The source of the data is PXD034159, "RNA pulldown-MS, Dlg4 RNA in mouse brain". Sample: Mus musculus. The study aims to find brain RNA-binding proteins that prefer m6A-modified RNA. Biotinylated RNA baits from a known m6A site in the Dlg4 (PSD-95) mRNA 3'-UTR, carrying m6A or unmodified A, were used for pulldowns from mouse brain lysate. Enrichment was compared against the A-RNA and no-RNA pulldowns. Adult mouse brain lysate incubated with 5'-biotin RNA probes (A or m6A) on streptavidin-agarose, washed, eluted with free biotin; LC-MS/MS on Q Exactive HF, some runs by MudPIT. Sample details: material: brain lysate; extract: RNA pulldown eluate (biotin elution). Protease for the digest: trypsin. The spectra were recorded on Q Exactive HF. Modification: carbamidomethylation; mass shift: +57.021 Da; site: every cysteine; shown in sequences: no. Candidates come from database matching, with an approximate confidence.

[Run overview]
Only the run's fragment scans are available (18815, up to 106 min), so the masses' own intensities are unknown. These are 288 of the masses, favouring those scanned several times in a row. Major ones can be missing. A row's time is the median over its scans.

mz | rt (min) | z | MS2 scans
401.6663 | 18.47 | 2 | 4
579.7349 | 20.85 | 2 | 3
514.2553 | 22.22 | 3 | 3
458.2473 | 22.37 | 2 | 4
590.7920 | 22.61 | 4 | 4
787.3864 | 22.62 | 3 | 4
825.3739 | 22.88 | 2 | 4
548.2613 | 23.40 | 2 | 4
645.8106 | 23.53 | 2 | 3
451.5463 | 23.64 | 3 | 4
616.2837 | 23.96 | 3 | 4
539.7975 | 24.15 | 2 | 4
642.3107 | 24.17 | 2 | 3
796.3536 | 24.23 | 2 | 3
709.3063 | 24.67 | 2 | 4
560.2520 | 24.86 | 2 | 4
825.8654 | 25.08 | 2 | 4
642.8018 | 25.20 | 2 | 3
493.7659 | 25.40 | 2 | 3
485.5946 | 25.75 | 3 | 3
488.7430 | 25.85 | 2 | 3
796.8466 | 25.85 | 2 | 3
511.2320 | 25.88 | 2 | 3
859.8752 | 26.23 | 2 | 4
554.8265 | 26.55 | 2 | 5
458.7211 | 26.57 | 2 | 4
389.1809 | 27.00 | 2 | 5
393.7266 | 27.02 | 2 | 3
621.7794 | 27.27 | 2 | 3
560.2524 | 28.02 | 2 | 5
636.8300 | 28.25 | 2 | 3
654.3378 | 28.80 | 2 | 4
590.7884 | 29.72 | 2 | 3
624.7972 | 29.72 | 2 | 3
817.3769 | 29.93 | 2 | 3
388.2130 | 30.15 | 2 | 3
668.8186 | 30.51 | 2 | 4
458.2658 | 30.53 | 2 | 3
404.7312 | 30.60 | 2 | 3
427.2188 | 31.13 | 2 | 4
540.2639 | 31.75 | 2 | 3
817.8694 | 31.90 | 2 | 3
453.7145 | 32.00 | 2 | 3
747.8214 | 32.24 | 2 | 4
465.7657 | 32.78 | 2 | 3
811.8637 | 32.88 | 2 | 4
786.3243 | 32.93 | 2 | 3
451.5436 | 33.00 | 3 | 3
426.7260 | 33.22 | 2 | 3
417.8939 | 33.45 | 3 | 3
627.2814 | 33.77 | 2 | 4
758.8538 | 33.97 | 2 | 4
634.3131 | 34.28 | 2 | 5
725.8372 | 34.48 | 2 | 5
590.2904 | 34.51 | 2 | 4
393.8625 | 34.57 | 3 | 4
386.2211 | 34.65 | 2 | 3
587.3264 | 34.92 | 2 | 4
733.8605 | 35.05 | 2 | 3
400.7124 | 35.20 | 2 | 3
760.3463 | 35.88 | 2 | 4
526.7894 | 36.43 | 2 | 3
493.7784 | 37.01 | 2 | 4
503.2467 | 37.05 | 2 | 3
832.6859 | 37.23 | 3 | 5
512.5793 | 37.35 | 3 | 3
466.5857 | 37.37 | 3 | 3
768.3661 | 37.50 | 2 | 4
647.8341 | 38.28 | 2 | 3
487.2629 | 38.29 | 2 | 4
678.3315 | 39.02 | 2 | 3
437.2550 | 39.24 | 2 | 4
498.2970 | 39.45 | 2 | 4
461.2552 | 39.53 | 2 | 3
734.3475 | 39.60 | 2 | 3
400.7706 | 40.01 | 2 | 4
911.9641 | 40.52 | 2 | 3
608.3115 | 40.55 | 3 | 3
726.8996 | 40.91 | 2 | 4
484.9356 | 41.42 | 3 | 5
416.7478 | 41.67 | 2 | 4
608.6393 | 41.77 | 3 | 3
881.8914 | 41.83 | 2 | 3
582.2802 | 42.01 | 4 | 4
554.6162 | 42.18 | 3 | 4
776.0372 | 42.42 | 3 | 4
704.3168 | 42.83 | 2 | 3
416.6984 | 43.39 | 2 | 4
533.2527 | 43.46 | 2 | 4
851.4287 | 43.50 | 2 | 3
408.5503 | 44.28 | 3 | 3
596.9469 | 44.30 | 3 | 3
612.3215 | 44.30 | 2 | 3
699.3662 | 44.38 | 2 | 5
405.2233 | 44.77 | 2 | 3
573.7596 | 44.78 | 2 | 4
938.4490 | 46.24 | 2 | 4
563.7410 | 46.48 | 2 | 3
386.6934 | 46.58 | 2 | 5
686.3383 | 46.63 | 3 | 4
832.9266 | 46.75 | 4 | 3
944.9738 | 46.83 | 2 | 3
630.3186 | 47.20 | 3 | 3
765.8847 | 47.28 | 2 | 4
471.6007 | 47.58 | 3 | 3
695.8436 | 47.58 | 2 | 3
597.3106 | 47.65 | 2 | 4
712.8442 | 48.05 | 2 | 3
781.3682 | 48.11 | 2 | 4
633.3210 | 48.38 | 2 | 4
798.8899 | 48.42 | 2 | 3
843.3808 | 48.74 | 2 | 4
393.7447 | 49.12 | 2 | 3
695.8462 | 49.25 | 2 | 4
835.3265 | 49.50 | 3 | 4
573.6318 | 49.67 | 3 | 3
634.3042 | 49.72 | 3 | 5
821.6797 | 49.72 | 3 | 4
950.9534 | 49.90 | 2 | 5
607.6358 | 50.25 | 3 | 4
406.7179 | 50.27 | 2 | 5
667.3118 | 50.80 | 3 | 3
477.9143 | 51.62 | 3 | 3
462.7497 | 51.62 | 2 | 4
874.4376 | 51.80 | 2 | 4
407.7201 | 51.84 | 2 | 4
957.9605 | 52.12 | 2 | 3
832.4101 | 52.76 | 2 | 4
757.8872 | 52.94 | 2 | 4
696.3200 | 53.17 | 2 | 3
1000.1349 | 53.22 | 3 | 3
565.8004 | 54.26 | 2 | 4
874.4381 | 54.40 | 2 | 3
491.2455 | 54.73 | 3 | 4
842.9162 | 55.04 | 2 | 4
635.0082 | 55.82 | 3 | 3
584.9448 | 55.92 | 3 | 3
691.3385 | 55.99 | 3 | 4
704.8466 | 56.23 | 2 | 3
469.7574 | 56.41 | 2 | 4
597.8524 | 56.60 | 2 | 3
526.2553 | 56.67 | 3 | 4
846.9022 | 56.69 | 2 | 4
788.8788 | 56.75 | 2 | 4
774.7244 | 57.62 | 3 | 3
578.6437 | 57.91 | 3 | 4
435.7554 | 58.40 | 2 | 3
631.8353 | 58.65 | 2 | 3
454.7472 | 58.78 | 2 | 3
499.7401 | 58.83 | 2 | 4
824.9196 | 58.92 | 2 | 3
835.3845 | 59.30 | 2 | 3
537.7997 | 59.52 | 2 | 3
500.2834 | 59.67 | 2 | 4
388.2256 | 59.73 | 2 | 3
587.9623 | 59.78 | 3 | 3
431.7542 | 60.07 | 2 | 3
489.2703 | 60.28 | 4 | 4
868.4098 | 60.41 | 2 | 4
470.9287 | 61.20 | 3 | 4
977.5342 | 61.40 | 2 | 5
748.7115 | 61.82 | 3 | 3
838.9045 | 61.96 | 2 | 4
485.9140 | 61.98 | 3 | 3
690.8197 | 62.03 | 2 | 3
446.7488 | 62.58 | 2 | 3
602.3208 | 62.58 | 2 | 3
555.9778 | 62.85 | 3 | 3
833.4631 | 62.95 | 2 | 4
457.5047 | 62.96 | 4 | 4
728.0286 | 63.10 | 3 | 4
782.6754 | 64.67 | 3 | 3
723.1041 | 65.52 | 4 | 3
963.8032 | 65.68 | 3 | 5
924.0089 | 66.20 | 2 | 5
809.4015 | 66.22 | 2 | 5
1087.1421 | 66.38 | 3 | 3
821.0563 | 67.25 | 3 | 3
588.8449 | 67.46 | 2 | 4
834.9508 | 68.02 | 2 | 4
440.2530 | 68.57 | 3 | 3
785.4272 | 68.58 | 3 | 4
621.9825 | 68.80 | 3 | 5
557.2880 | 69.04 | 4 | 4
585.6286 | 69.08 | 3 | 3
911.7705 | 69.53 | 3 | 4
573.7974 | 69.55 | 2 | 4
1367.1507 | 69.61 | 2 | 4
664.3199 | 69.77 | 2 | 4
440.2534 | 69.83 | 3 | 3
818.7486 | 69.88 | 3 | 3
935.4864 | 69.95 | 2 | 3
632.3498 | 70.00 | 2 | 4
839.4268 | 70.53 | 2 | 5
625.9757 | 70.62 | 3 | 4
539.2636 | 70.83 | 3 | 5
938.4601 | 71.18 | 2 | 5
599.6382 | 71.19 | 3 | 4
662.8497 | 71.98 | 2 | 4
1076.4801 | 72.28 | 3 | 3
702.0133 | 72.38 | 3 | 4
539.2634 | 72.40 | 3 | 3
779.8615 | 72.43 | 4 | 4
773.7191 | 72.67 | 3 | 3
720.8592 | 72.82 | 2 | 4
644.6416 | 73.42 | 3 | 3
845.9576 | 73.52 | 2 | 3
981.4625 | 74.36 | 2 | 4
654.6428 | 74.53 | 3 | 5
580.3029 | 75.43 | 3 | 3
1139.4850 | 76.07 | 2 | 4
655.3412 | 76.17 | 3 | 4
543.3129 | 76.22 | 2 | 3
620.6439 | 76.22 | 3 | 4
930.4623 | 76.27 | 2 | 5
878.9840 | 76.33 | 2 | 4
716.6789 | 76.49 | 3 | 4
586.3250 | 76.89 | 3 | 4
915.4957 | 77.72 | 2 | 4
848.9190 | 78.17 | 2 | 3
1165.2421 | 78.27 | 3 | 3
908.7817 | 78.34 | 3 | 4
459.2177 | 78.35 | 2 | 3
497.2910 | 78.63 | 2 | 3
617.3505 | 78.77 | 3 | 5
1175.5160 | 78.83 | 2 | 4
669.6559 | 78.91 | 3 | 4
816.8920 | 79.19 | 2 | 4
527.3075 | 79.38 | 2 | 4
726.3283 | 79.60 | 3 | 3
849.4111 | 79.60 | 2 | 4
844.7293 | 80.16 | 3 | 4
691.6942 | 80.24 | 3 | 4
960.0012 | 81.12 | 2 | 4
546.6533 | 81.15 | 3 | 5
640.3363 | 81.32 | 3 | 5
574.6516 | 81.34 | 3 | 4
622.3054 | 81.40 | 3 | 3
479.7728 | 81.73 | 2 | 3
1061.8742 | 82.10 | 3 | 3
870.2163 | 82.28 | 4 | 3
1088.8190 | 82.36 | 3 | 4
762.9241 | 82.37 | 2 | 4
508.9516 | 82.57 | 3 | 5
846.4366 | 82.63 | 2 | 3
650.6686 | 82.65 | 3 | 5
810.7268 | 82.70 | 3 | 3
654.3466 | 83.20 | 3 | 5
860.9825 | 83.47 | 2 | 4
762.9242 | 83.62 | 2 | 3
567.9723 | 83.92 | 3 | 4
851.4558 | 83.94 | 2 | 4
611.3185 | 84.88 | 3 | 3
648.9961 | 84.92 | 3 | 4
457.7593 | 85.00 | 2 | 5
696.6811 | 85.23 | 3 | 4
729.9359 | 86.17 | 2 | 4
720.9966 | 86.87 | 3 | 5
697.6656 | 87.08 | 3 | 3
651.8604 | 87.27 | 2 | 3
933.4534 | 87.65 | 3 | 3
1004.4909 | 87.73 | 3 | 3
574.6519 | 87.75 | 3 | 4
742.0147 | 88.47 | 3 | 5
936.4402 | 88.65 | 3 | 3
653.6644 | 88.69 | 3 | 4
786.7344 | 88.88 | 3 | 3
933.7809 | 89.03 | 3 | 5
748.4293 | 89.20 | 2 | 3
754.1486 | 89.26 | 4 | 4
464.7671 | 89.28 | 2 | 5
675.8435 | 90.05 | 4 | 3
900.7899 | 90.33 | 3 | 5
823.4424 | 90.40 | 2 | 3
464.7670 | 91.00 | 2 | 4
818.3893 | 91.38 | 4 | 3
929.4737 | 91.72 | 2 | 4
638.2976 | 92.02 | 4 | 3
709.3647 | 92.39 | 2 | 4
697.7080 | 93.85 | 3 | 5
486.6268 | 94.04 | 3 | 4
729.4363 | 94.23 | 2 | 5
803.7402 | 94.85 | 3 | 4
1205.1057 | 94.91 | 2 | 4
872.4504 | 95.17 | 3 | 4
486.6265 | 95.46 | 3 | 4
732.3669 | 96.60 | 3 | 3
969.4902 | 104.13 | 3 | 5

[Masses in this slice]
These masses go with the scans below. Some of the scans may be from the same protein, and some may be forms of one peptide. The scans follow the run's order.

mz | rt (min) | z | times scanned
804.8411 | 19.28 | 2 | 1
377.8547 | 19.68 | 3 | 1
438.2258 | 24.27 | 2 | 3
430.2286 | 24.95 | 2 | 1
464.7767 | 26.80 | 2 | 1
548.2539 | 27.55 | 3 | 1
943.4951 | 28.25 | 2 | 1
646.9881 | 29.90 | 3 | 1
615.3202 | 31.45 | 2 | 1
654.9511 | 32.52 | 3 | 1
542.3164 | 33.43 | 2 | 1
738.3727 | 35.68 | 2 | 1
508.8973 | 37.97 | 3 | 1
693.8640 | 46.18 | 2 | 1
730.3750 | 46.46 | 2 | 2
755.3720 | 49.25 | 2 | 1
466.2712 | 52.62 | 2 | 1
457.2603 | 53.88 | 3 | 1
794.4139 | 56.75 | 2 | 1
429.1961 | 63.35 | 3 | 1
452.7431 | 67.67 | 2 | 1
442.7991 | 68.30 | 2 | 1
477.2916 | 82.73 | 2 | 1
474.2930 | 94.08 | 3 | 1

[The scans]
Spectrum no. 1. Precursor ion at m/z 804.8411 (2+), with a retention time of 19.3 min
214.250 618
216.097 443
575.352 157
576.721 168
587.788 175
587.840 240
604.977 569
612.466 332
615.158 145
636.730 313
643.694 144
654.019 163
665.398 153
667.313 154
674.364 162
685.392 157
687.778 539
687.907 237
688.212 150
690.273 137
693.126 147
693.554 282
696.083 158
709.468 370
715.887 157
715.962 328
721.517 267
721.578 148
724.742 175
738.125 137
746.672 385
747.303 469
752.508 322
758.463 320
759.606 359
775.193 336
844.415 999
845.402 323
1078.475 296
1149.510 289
Candidates: no confident match

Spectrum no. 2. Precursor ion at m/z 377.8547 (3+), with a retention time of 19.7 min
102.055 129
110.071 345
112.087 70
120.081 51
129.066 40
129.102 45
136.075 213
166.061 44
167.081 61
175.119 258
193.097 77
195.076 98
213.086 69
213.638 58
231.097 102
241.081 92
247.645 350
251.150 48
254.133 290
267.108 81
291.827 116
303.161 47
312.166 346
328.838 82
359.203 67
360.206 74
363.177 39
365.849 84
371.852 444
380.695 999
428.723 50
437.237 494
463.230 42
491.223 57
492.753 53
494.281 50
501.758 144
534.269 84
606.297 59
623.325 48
Candidates: {"EEIHEYRR": "99%"}
From: Alpha-internexin (Ina, P46660)
Marked peaks:
| m/z | ion |
|---|---|
| 102.055 | a1 |
| 110.071 | imm(H) |
| 112.087 | imm(R-NH3) |
| 136.075 | imm(Y) |
| 175.119 | y1 |
| 231.097 | a2 |
| 241.081 | b2-H2O |
| 247.645 | y3^2+ |
| 251.150 | internal-IH |
| 254.133 | y5^3+ |
| 267.108 | internal-HE |
| 291.827 | y6^3+ |
| 303.161 | y4-H2O^2+ |
| 312.166 | y4^2+ |
| 371.852 | prec-H2O^3+ |
| 380.695 | y5^2+ |
| 428.723 | y6-NH3^2+ |
| 437.237 | y6^2+ |
| 491.223 | b4-H2O |
| 492.753 | y7-H2O^2+ |
| 494.281 | y3 |
| 501.758 | y7^2+ |
| 606.297 | y4-NH3 |
| 623.325 | y4 |

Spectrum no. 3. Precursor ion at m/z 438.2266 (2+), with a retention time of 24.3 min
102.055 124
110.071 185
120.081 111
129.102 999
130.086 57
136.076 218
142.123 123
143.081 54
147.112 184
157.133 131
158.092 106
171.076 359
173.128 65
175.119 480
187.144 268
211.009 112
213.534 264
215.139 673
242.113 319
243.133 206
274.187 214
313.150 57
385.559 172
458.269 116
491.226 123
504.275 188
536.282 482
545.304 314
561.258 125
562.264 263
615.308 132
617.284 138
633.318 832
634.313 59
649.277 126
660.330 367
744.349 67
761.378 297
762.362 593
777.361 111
Candidates: {"LEETEVR": "98%"}
From: Cell cycle and apoptosis regulator protein 2 (Ccar2, Q8VDP4)
Marked peaks:
| m/z | ion |
|---|---|
| 102.055 | imm(E) |
| 158.092 | y1-NH3 |
| 175.119 | y1 |
| 215.139 | a2 |
| 243.133 | b2 |
| 274.187 | y2 |
| 504.275 | y4 |
| 615.308 | y5-H2O |
| 633.318 | y5 |
| 744.349 | y6-H2O |
| 762.362 | y6 |

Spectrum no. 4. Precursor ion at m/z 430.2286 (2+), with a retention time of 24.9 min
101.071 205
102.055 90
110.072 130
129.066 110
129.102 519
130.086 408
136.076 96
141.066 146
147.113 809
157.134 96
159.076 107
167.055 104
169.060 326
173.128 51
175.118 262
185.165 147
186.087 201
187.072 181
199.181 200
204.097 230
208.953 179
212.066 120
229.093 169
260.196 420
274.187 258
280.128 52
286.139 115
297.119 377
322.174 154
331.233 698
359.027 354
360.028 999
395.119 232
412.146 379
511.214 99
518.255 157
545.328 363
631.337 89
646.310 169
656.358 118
Candidates: {"EGQDVALK": "99%"}
From: Large ribosomal subunit protein mL54 (Mrpl54, Q9CPW3)
Marked peaks:
| m/z | ion |
|---|---|
| 101.071 | imm(Q) |
| 102.055 | a1 |
| 129.102 | y1-H2O |
| 130.086 | y1-NH3 |
| 147.113 | y1 |
| 159.076 | a2 |
| 169.060 | b2-H2O |
| 186.087 | internal-GQ |
| 187.072 | b2 |
| 260.196 | y2 |
| 286.139 | internal-DVA |
| 297.119 | b3-H2O |
| 331.233 | y3 |
| 412.146 | b4-H2O |
| 511.214 | b5-H2O |
| 545.328 | y5 |
| 656.358 | y6-NH3 |

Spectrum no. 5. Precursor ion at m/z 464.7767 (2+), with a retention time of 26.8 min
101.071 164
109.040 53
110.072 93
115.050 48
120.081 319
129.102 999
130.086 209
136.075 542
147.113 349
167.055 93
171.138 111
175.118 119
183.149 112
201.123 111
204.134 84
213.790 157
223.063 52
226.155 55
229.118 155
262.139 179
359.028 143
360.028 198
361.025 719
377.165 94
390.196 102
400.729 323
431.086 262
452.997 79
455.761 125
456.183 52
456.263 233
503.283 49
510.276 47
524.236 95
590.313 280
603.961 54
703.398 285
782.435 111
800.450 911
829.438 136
Candidates: {"KPLSLAGDK": "99%"}
From: tRNA 2'-phosphotransferase 1 (Trpt1, Q8K3A2)
Marked peaks:
| m/z | ion |
|---|---|
| 129.102 | y1-H2O |
| 130.086 | y1-NH3 |
| 147.113 | y1 |
| 226.155 | b2 |
| 262.139 | y2 |
| 390.196 | y4 |
| 400.729 | y8^2+ |
| 456.263 | prec-NH3^2+ |
| 503.283 | y5 |
| 590.313 | y6 |
| 703.398 | y7 |
| 782.435 | b8 |
| 800.450 | y8 |

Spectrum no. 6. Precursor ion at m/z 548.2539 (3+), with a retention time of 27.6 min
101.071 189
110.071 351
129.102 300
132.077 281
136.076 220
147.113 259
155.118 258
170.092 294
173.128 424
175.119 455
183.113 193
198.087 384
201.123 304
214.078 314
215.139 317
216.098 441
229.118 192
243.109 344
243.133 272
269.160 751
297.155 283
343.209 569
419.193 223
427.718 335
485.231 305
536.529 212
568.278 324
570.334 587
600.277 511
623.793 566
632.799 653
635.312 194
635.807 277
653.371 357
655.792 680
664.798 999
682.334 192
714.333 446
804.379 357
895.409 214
Candidates: {"GGTVETEDHM(ox)GGIPAR": "99%"}
From: Phosphatidylinositol 4-phosphate 5-kinase type-1 alpha (Pip5k1a, P70182)
Marked peaks:
| m/z | ion |
|---|---|
| 110.071 | imm(H) |
| 173.128 | internal-TV-CO |
| 175.119 | y1 |
| 183.113 | internal-TV-H2O |
| 198.087 | b3-H2O |
| 201.123 | internal-TV |
| 216.098 | b3 |
| 229.118 | internal-VE |
| 297.155 | b4-H2O |
| 343.209 | y3 |
| 427.718 | y8^2+ |
| 485.231 | y9^2+ |
| 568.278 | y11-CH4SO^2+ |
| 570.334 | y6 |
| 600.277 | y11^2+ |
| 632.799 | y12-CH4SO^2+ |
| 653.371 | y7-CH4SO |
| 655.792 | y12-H2O^2+ |
| 664.798 | y12^2+ |
| 682.334 | y13-CH4SO^2+ |
| 714.333 | y13^2+ |

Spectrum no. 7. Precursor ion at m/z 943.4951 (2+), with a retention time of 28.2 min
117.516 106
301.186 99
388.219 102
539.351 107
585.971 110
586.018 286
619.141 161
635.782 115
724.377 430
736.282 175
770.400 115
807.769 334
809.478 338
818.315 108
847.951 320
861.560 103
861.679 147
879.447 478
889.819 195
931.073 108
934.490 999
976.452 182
Candidates: {"KPLSLAGDKETETQSGPK": "90%"}
From: tRNA 2'-phosphotransferase 1 (Trpt1, Q8K3A2)
Marked peaks:
| m/z | ion |
|---|---|
| 301.186 | y3 |
| 388.219 | y4 |
| 539.351 | b5 |
| 879.447 | y17^2+ |
| 934.490 | prec-H2O^2+ |
| 976.452 | y9 |

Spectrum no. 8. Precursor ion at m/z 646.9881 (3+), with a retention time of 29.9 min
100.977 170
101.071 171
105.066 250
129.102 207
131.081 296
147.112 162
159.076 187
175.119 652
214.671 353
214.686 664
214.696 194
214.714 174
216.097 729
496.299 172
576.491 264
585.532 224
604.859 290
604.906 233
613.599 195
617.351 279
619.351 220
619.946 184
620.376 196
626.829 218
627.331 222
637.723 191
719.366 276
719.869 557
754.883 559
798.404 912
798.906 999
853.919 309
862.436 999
Candidates: {"SQQSAGQGLGEAPRPHYR": "90%"}
From: Breakpoint cluster region protein (Bcr, Q6PAJ1)
Marked peaks:
| m/z | ion |
|---|---|
| 101.071 | imm(Q) |
| 175.119 | y1 |
| 216.097 | b2 |
| 626.829 | y11^2+ |
| 627.331 | y11^2+ 13C |
| 719.366 | y13^2+ |
| 754.883 | y14^2+ |
| 798.404 | y15^2+ |
| 798.906 | y15^2+ 13C |
| 853.919 | y16-NH3^2+ |
| 862.436 | y16^2+ |

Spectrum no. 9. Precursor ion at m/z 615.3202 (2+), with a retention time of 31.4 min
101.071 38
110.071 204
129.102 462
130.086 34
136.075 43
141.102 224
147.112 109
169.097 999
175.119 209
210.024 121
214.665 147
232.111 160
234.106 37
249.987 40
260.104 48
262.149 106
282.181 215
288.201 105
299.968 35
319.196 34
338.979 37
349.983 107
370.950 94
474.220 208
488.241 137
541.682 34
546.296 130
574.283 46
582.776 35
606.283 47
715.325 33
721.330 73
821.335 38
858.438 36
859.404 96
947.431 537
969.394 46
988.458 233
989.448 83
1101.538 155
Candidates: {"KLEELEPESR": "99%"}
From: Large ribosomal subunit protein mL54 (Mrpl54, Q9CPW3)
Marked peaks:
| m/z | ion |
|---|---|
| 175.119 | y1 |
| 262.149 | y2 |
| 488.241 | y4 |
| 859.404 | y7 |
| 988.458 | y8 |
| 1101.538 | y9 |

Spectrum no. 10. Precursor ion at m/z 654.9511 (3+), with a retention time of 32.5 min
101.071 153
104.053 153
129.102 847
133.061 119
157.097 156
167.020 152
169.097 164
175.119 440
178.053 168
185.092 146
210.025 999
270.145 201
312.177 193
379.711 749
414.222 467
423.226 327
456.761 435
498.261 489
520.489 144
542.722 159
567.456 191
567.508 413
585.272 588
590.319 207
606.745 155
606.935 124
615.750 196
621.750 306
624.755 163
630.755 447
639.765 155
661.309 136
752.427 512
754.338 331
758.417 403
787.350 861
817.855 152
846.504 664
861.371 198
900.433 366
Candidates: {"SGPSGNSCTSQLMASGEHR": "90%"}
From: Phosphatidylinositol 4-phosphate 5-kinase type-1 alpha (Pip5k1a, P70182)
Marked peaks:
| m/z | ion |
|---|---|
| 101.071 | imm(Q) |
| 104.053 | imm(M) |
| 175.119 | y1 |
| 312.177 | y2 |
| 585.272 | y5 |
| 606.935 | y17^3+ |
| 787.350 | y7 |
| 817.855 | y15^2+ |
| 861.371 | y16^2+ |
| 900.433 | y8 |

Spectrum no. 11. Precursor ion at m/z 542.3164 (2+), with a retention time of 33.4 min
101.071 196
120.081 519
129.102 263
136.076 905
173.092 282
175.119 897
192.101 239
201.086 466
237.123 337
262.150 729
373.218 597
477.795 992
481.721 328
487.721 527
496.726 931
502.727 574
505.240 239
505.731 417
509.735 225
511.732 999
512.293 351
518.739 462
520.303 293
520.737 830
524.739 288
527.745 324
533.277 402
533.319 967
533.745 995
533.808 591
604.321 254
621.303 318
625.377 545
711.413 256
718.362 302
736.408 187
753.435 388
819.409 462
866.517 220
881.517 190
Candidates: {"EALQLRPTR": "99%"}
From: tRNA 2'-phosphotransferase 1 (Trpt1, Q8K3A2)
Marked peaks:
| m/z | ion |
|---|---|
| 101.071 | imm(Q) |
| 173.092 | a2 |
| 175.119 | y1 |
| 201.086 | b2 |
| 373.218 | y3 |
| 477.795 | y8^2+ |
| 512.293 | y4-NH3 |
| 533.808 | prec-NH3^2+ |
| 625.377 | y5-NH3 |
| 711.413 | b6 |
| 753.435 | y6-NH3 |
| 866.517 | y7-NH3 |

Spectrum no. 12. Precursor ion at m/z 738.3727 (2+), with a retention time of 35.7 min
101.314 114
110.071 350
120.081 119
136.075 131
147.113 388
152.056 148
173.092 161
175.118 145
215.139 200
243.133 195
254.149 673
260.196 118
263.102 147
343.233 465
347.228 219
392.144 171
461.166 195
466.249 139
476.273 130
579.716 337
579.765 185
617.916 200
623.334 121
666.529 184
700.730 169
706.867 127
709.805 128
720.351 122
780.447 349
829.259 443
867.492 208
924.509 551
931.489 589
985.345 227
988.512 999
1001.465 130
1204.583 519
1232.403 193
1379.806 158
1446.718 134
Candidates: {"ATVSEGPSASVM(ox)PVK": "90%"}
From: Phosphatidylinositol 4-phosphate 5-kinase type-1 alpha (Pip5k1a, P70182)
Marked peaks:
| m/z | ion |
|---|---|
| 147.113 | y1 |
| 173.092 | b2 |
| 254.149 | b3-H2O |
| 343.233 | y3 |
| 466.249 | y9^2+ |
| 867.492 | y9-CH4SO |
| 924.509 | y10-CH4SO |
| 931.489 | y9 |
| 988.512 | y10 |
| 1204.583 | y12 |

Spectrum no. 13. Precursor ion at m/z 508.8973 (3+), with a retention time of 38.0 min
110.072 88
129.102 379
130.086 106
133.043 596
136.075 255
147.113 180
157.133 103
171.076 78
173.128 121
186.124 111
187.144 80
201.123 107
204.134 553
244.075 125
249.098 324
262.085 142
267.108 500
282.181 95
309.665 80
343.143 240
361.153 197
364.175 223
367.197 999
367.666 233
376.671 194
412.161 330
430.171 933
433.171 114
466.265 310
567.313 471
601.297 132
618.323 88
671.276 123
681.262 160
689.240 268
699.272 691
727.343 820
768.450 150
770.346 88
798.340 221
Candidates: no peptide assigned

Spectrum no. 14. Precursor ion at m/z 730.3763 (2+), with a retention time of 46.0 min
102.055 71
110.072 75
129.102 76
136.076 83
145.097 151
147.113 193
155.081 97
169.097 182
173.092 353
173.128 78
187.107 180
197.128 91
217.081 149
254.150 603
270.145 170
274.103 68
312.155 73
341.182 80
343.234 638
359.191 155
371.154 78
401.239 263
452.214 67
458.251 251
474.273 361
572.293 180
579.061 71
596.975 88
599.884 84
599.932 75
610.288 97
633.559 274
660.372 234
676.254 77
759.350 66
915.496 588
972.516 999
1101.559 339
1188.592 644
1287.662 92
Against scan 12, the neutral mass is about 15.99 Da lighter. The peaks in common include scan 12's b2, y1 and y3. Shifted by that mass, divided by the ion's charge: that scan's y9 to 915.496, y9^2+ to 458.251, y10 to 972.516, y12 to 1188.592.
Candidates: {"ATVSEGPSASVMPVK": "99%"}
From: Phosphatidylinositol 4-phosphate 5-kinase type-1 alpha (Pip5k1a, P70182)
Marked peaks:
| m/z | ion |
|---|---|
| 102.055 | imm(E) |
| 129.102 | y1-H2O |
| 145.097 | a2 |
| 147.113 | y1 |
| 155.081 | b2-H2O |
| 169.097 | internal-VS-H2O |
| 173.092 | b2 |
| 187.107 | internal-VS |
| 197.128 | internal-PV |
| 217.081 | internal-SE |
| 254.150 | b3-H2O |
| 274.103 | internal-SEG |
| 341.182 | b4-H2O |
| 343.234 | y3 |
| 359.191 | b4 |
| 371.154 | internal-SEGP |
| 458.251 | y9^2+ |
| 474.273 | y4 |
| 660.372 | y6 |
| 915.496 | y9 |
| 972.516 | y10 |
| 1101.559 | y11 |
| 1188.592 | y12 |
| 1287.662 | y13 |

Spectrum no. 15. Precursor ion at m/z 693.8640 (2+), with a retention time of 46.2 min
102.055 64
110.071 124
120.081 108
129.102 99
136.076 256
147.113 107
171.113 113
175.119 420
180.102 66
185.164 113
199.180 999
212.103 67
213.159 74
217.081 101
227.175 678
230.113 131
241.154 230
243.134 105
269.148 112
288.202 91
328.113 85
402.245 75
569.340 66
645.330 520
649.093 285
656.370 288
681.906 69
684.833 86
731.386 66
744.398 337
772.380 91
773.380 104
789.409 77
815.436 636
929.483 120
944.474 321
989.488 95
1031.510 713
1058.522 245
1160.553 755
Candidates: {"LLESEAVNENLR": "99%"}
From: Kinesin-like protein KIF21A (Kif21a, Q9QXL2)
Marked peaks:
| m/z | ion |
|---|---|
| 102.055 | imm(E) |
| 171.113 | internal-AV |
| 175.119 | y1 |
| 199.180 | a2 |
| 217.081 | internal-ES |
| 227.175 | b2 |
| 243.134 | internal-LE |
| 288.202 | y2 |
| 402.245 | y3 |
| 645.330 | y5 |
| 744.398 | y6 |
| 815.436 | y7 |
| 944.474 | y8 |
| 1031.510 | y9 |
| 1160.553 | y10 |

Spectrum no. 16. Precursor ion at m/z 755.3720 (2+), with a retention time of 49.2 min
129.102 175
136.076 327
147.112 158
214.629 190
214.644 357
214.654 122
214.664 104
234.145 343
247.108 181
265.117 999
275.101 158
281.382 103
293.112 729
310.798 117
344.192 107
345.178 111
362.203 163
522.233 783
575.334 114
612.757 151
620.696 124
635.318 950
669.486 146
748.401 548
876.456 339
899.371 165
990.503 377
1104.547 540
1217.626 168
Candidates: {"EYLNNQILCQSK": "99%"}
From: Unconventional myosin-Vb (Myo5b, P21271)
Marked peaks:
| m/z | ion |
|---|---|
| 129.102 | y1-H2O |
| 136.076 | imm(Y) |
| 147.112 | y1 |
| 234.145 | y2 |
| 265.117 | a2 |
| 275.101 | b2-H2O |
| 293.112 | b2 |
| 344.192 | y3-H2O |
| 345.178 | y3-NH3 |
| 362.203 | y3 |
| 522.233 | y4 |
| 635.318 | y5 |
| 748.401 | y6 |
| 876.456 | y7 |
| 990.503 | y8 |
| 1104.547 | y9 |
| 1217.626 | y10 |

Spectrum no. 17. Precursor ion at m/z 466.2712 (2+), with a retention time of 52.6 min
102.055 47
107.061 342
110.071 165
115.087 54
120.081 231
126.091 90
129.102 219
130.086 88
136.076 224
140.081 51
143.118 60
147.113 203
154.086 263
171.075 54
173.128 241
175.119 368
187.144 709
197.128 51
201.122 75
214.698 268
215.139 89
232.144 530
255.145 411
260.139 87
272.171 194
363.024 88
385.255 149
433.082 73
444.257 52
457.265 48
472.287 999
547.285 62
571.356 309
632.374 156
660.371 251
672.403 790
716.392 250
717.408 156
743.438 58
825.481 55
Candidates: {"QAFISLPR": "95%"}
From: Nck-associated protein 1-like (Nckap1l, Q8K1X4)
Marked peaks:
| m/z | ion |
|---|---|
| 120.081 | imm(F) |
| 175.119 | y1 |
| 255.145 | y2-NH3 |
| 272.171 | y2 |
| 385.255 | y3 |
| 457.265 | prec-H2O^2+ |
| 472.287 | y4 |
| 547.285 | b5 |
| 632.374 | a6 |
| 660.371 | b6 |

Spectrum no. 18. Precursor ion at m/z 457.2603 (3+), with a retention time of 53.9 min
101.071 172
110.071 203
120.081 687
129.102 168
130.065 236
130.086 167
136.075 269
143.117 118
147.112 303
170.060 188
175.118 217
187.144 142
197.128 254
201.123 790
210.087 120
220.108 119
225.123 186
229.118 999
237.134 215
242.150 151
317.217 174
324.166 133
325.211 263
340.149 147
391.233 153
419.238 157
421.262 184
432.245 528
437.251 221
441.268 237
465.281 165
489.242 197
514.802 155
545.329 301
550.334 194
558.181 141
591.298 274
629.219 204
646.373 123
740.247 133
Candidates: {"VHSLLSSTIN(deam)GIK": "99%"}
From: Unconventional myosin-Vb (Myo5b, P21271)
Marked peaks:
| m/z | ion |
|---|---|
| 110.071 | imm(H) |
| 129.102 | y1-H2O |
| 130.086 | y1-NH3 |
| 147.112 | y1 |
| 237.134 | b2 |
| 317.217 | y3 |
| 324.166 | b3 |
| 419.238 | b4-H2O |
| 432.245 | y4 |
| 437.251 | b4 |
| 514.802 | y10-H2O^2+ |
| 545.329 | y5 |
| 550.334 | b5 |
| 646.373 | y6 |

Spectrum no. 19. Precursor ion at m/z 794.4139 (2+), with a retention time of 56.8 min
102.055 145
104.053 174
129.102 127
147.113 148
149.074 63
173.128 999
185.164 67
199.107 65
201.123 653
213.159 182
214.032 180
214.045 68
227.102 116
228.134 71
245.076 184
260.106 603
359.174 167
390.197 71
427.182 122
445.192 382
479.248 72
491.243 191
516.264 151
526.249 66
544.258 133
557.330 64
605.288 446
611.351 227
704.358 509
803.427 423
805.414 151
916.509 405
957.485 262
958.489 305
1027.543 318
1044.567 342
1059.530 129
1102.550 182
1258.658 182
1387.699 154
Candidates: {"SIEDVQLVVNTNEK": "99%"}
From: tRNA 2'-phosphotransferase 1 (Trpt1, Q8K3A2)
Marked peaks:
| m/z | ion |
|---|---|
| 102.055 | imm(E) |
| 129.102 | y1-H2O |
| 147.113 | y1 |
| 173.128 | a2 |
| 185.164 | internal-LV-CO |
| 201.123 | b2 |
| 213.159 | internal-LV |
| 228.134 | internal-VQ |
| 245.076 | internal-ED |
| 390.197 | y3 |
| 427.182 | b4-H2O |
| 445.192 | b4 |
| 491.243 | y4 |
| 516.264 | a5 |
| 526.249 | b5-H2O |
| 544.258 | b5 |
| 605.288 | y5 |
| 704.358 | y6 |
| 803.427 | y7 |
| 916.509 | y8 |
| 1027.543 | y9-NH3 |
| 1044.567 | y9 |
| 1258.658 | y11 |
| 1387.699 | y12 |

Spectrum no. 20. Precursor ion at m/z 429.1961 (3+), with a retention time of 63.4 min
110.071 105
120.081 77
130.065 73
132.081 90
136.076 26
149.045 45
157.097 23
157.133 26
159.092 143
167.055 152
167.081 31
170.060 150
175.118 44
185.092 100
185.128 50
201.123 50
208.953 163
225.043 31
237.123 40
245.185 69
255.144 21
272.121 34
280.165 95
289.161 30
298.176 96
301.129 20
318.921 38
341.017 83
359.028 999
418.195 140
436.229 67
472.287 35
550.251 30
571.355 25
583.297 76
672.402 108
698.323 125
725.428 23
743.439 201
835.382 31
Candidates: {"WTYHDFFNR": "99%"}
From: Unconventional myosin-Vb (Myo5b, P21271)
Marked peaks:
| m/z | ion |
|---|---|
| 110.071 | imm(H) |
| 120.081 | imm(F) |
| 136.076 | imm(Y) |
| 159.092 | imm(W) |
| 175.118 | y1 |
| 289.161 | y2 |
| 418.195 | y6^2+ |
| 436.229 | y3 |
| 550.251 | y8^2+ |
| 583.297 | y4 |
| 698.323 | y5 |
| 835.382 | y6 |

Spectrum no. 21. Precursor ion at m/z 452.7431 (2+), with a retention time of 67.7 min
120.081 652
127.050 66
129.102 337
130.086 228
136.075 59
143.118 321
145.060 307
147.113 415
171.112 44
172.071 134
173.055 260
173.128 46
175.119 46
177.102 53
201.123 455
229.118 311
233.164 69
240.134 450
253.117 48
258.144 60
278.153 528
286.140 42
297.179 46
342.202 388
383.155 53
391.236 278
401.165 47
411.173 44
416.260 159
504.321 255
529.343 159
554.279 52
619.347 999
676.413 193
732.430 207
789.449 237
Candidates: none found

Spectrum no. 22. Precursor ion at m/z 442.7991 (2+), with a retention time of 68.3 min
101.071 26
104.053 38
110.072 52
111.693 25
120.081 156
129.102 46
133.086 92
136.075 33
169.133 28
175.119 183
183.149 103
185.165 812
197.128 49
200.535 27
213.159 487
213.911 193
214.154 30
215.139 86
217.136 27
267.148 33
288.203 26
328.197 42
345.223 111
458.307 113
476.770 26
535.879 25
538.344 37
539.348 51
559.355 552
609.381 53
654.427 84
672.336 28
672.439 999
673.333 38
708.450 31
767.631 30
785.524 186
Candidates: {"VLLTLGIR": "99%"}
From: Cell cycle and apoptosis regulator protein 2 (Ccar2, Q8VDP4)
Marked peaks:
| m/z | ion |
|---|---|
| 175.119 | y1 |
| 185.165 | a2 |
| 197.128 | internal-LT-H2O |
| 213.159 | b2 |
| 215.139 | internal-LT |
| 288.203 | y2 |
| 328.197 | y3-NH3 |
| 345.223 | y3 |
| 458.307 | y4 |
| 559.355 | y5 |
| 654.427 | y6-H2O |
| 672.439 | y6 |
| 785.524 | y7 |

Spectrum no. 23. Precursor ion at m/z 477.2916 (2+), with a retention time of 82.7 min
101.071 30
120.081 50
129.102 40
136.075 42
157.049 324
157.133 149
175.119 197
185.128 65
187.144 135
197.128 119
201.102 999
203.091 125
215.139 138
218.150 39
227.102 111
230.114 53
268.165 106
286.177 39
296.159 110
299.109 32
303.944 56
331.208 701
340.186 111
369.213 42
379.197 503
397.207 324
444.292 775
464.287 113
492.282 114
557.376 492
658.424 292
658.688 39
Candidates: {"(pyro)-QALTLLGVR": "99%"}
From: Unconventional myosin-Vb (Myo5b, P21271)
Marked peaks:
| m/z | ion |
|---|---|
| 101.071 | imm(Q) |
| 157.133 | internal-AL-CO |
| 175.119 | y1 |
| 185.128 | internal-AL |
| 187.144 | internal-LT-CO |
| 197.128 | internal-LT-H2O |
| 215.139 | internal-LT |
| 268.165 | a3 |
| 286.177 | internal-ALT |
| 296.159 | b3 |
| 331.208 | y3 |
| 369.213 | a4 |
| 379.197 | b4-H2O |
| 397.207 | b4 |
| 444.292 | y4 |
| 492.282 | b5-H2O |
| 557.376 | y5 |
| 658.424 | y6 |

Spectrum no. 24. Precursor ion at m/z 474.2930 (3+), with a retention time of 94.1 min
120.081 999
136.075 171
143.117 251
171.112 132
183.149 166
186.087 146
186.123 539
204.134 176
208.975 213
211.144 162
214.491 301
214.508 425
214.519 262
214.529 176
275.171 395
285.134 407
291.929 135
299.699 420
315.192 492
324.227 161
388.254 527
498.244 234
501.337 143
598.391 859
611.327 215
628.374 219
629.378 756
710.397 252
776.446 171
Candidates: {"NVFHLVLPLLAGK": "99%"}
From: Nuclear exosome regulator NRDE2 (Nrde2, Q80XC6)
Marked peaks:
| m/z | ion |
|---|---|
| 120.081 | imm(F) |
| 183.149 | internal-LP-CO |
| 186.123 | a2 |
| 204.134 | y2 |
| 211.144 | internal-LP |
| 275.171 | y3 |
| 285.134 | internal-FH |
| 299.699 | y6^2+ |
| 324.227 | internal-LPL |
| 388.254 | y4 |
| 498.244 | b4 |
| 501.337 | y5 |
| 598.391 | y6 |
| 611.327 | b5 |
| 710.397 | b6 |

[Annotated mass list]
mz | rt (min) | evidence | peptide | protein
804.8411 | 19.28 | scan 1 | unassigned | -
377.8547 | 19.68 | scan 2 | EEIHEYRR | Ina
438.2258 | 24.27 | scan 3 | LEETEVR | Ccar2
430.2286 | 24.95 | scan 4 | EGQDVALK | Mrpl54
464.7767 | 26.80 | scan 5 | KPLSLAGDK | Trpt1
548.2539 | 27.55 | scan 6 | GGTVETEDHM(ox)GGIPAR | Pip5k1a
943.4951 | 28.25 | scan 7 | KPLSLAGDKETETQSGPK | Trpt1
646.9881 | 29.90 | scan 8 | SQQSAGQGLGEAPRPHYR | Bcr
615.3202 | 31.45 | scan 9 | KLEELEPESR | Mrpl54
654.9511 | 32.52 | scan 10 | SGPSGNSCTSQLMASGEHR | Pip5k1a
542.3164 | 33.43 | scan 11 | EALQLRPTR | Trpt1
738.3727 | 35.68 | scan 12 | ATVSEGPSASVM(ox)PVK | Pip5k1a
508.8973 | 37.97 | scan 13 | unassigned | -
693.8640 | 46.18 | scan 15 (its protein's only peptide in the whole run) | LLESEAVNENLR | Kif21a (rests on one peptide)
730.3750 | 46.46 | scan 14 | ATVSEGPSASVMPVK | Pip5k1a
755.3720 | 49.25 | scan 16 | EYLNNQILCQSK | Myo5b
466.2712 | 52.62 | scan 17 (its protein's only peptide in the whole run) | QAFISLPR | Nckap1l (rests on one peptide)
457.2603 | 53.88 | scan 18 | VHSLLSSTIN(deam)GIK | Myo5b
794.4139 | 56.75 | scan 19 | SIEDVQLVVNTNEK | Trpt1
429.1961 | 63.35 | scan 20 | WTYHDFFNR | Myo5b
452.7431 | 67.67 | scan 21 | unassigned | -
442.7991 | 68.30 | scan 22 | VLLTLGIR | Ccar2
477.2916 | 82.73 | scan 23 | (pyro)-QALTLLGVR | Myo5b
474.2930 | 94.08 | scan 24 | NVFHLVLPLLAGK | Nrde2

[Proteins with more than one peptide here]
- Scans 3 and 22: 2 peptides of Cell cycle and apoptosis regulator protein 2 (Ccar2, Q8VDP4). These scans cover residues 667-673 and 727-734 of its 922 residues.
- Scans 4 and 9: 2 peptides of Large ribosomal subunit protein mL54 (Mrpl54, Q9CPW3). These scans cover residues 77-84 and 103-112 of its 135 residues.
- Scans 5, 7, 11 and 19: 4 peptides of tRNA 2'-phosphotransferase 1 (Trpt1, Q8K3A2). These scans cover residues 66-79 and 211-237 of its 249 residues.
- Scans 6, 10, 12 and 14: 3 peptides of Phosphatidylinositol 4-phosphate 5-kinase type-1 alpha (Pip5k1a, P70182). These scans cover residues 33-47, 359-374 and 458-476 of its 546 residues.
- Scans 16, 18, 20 and 23: 4 peptides of Unconventional myosin-Vb (Myo5b, P21271). These scans cover residues 310-318, 699-707, 1033-1044 and 1491-1503 of its 1818 residues.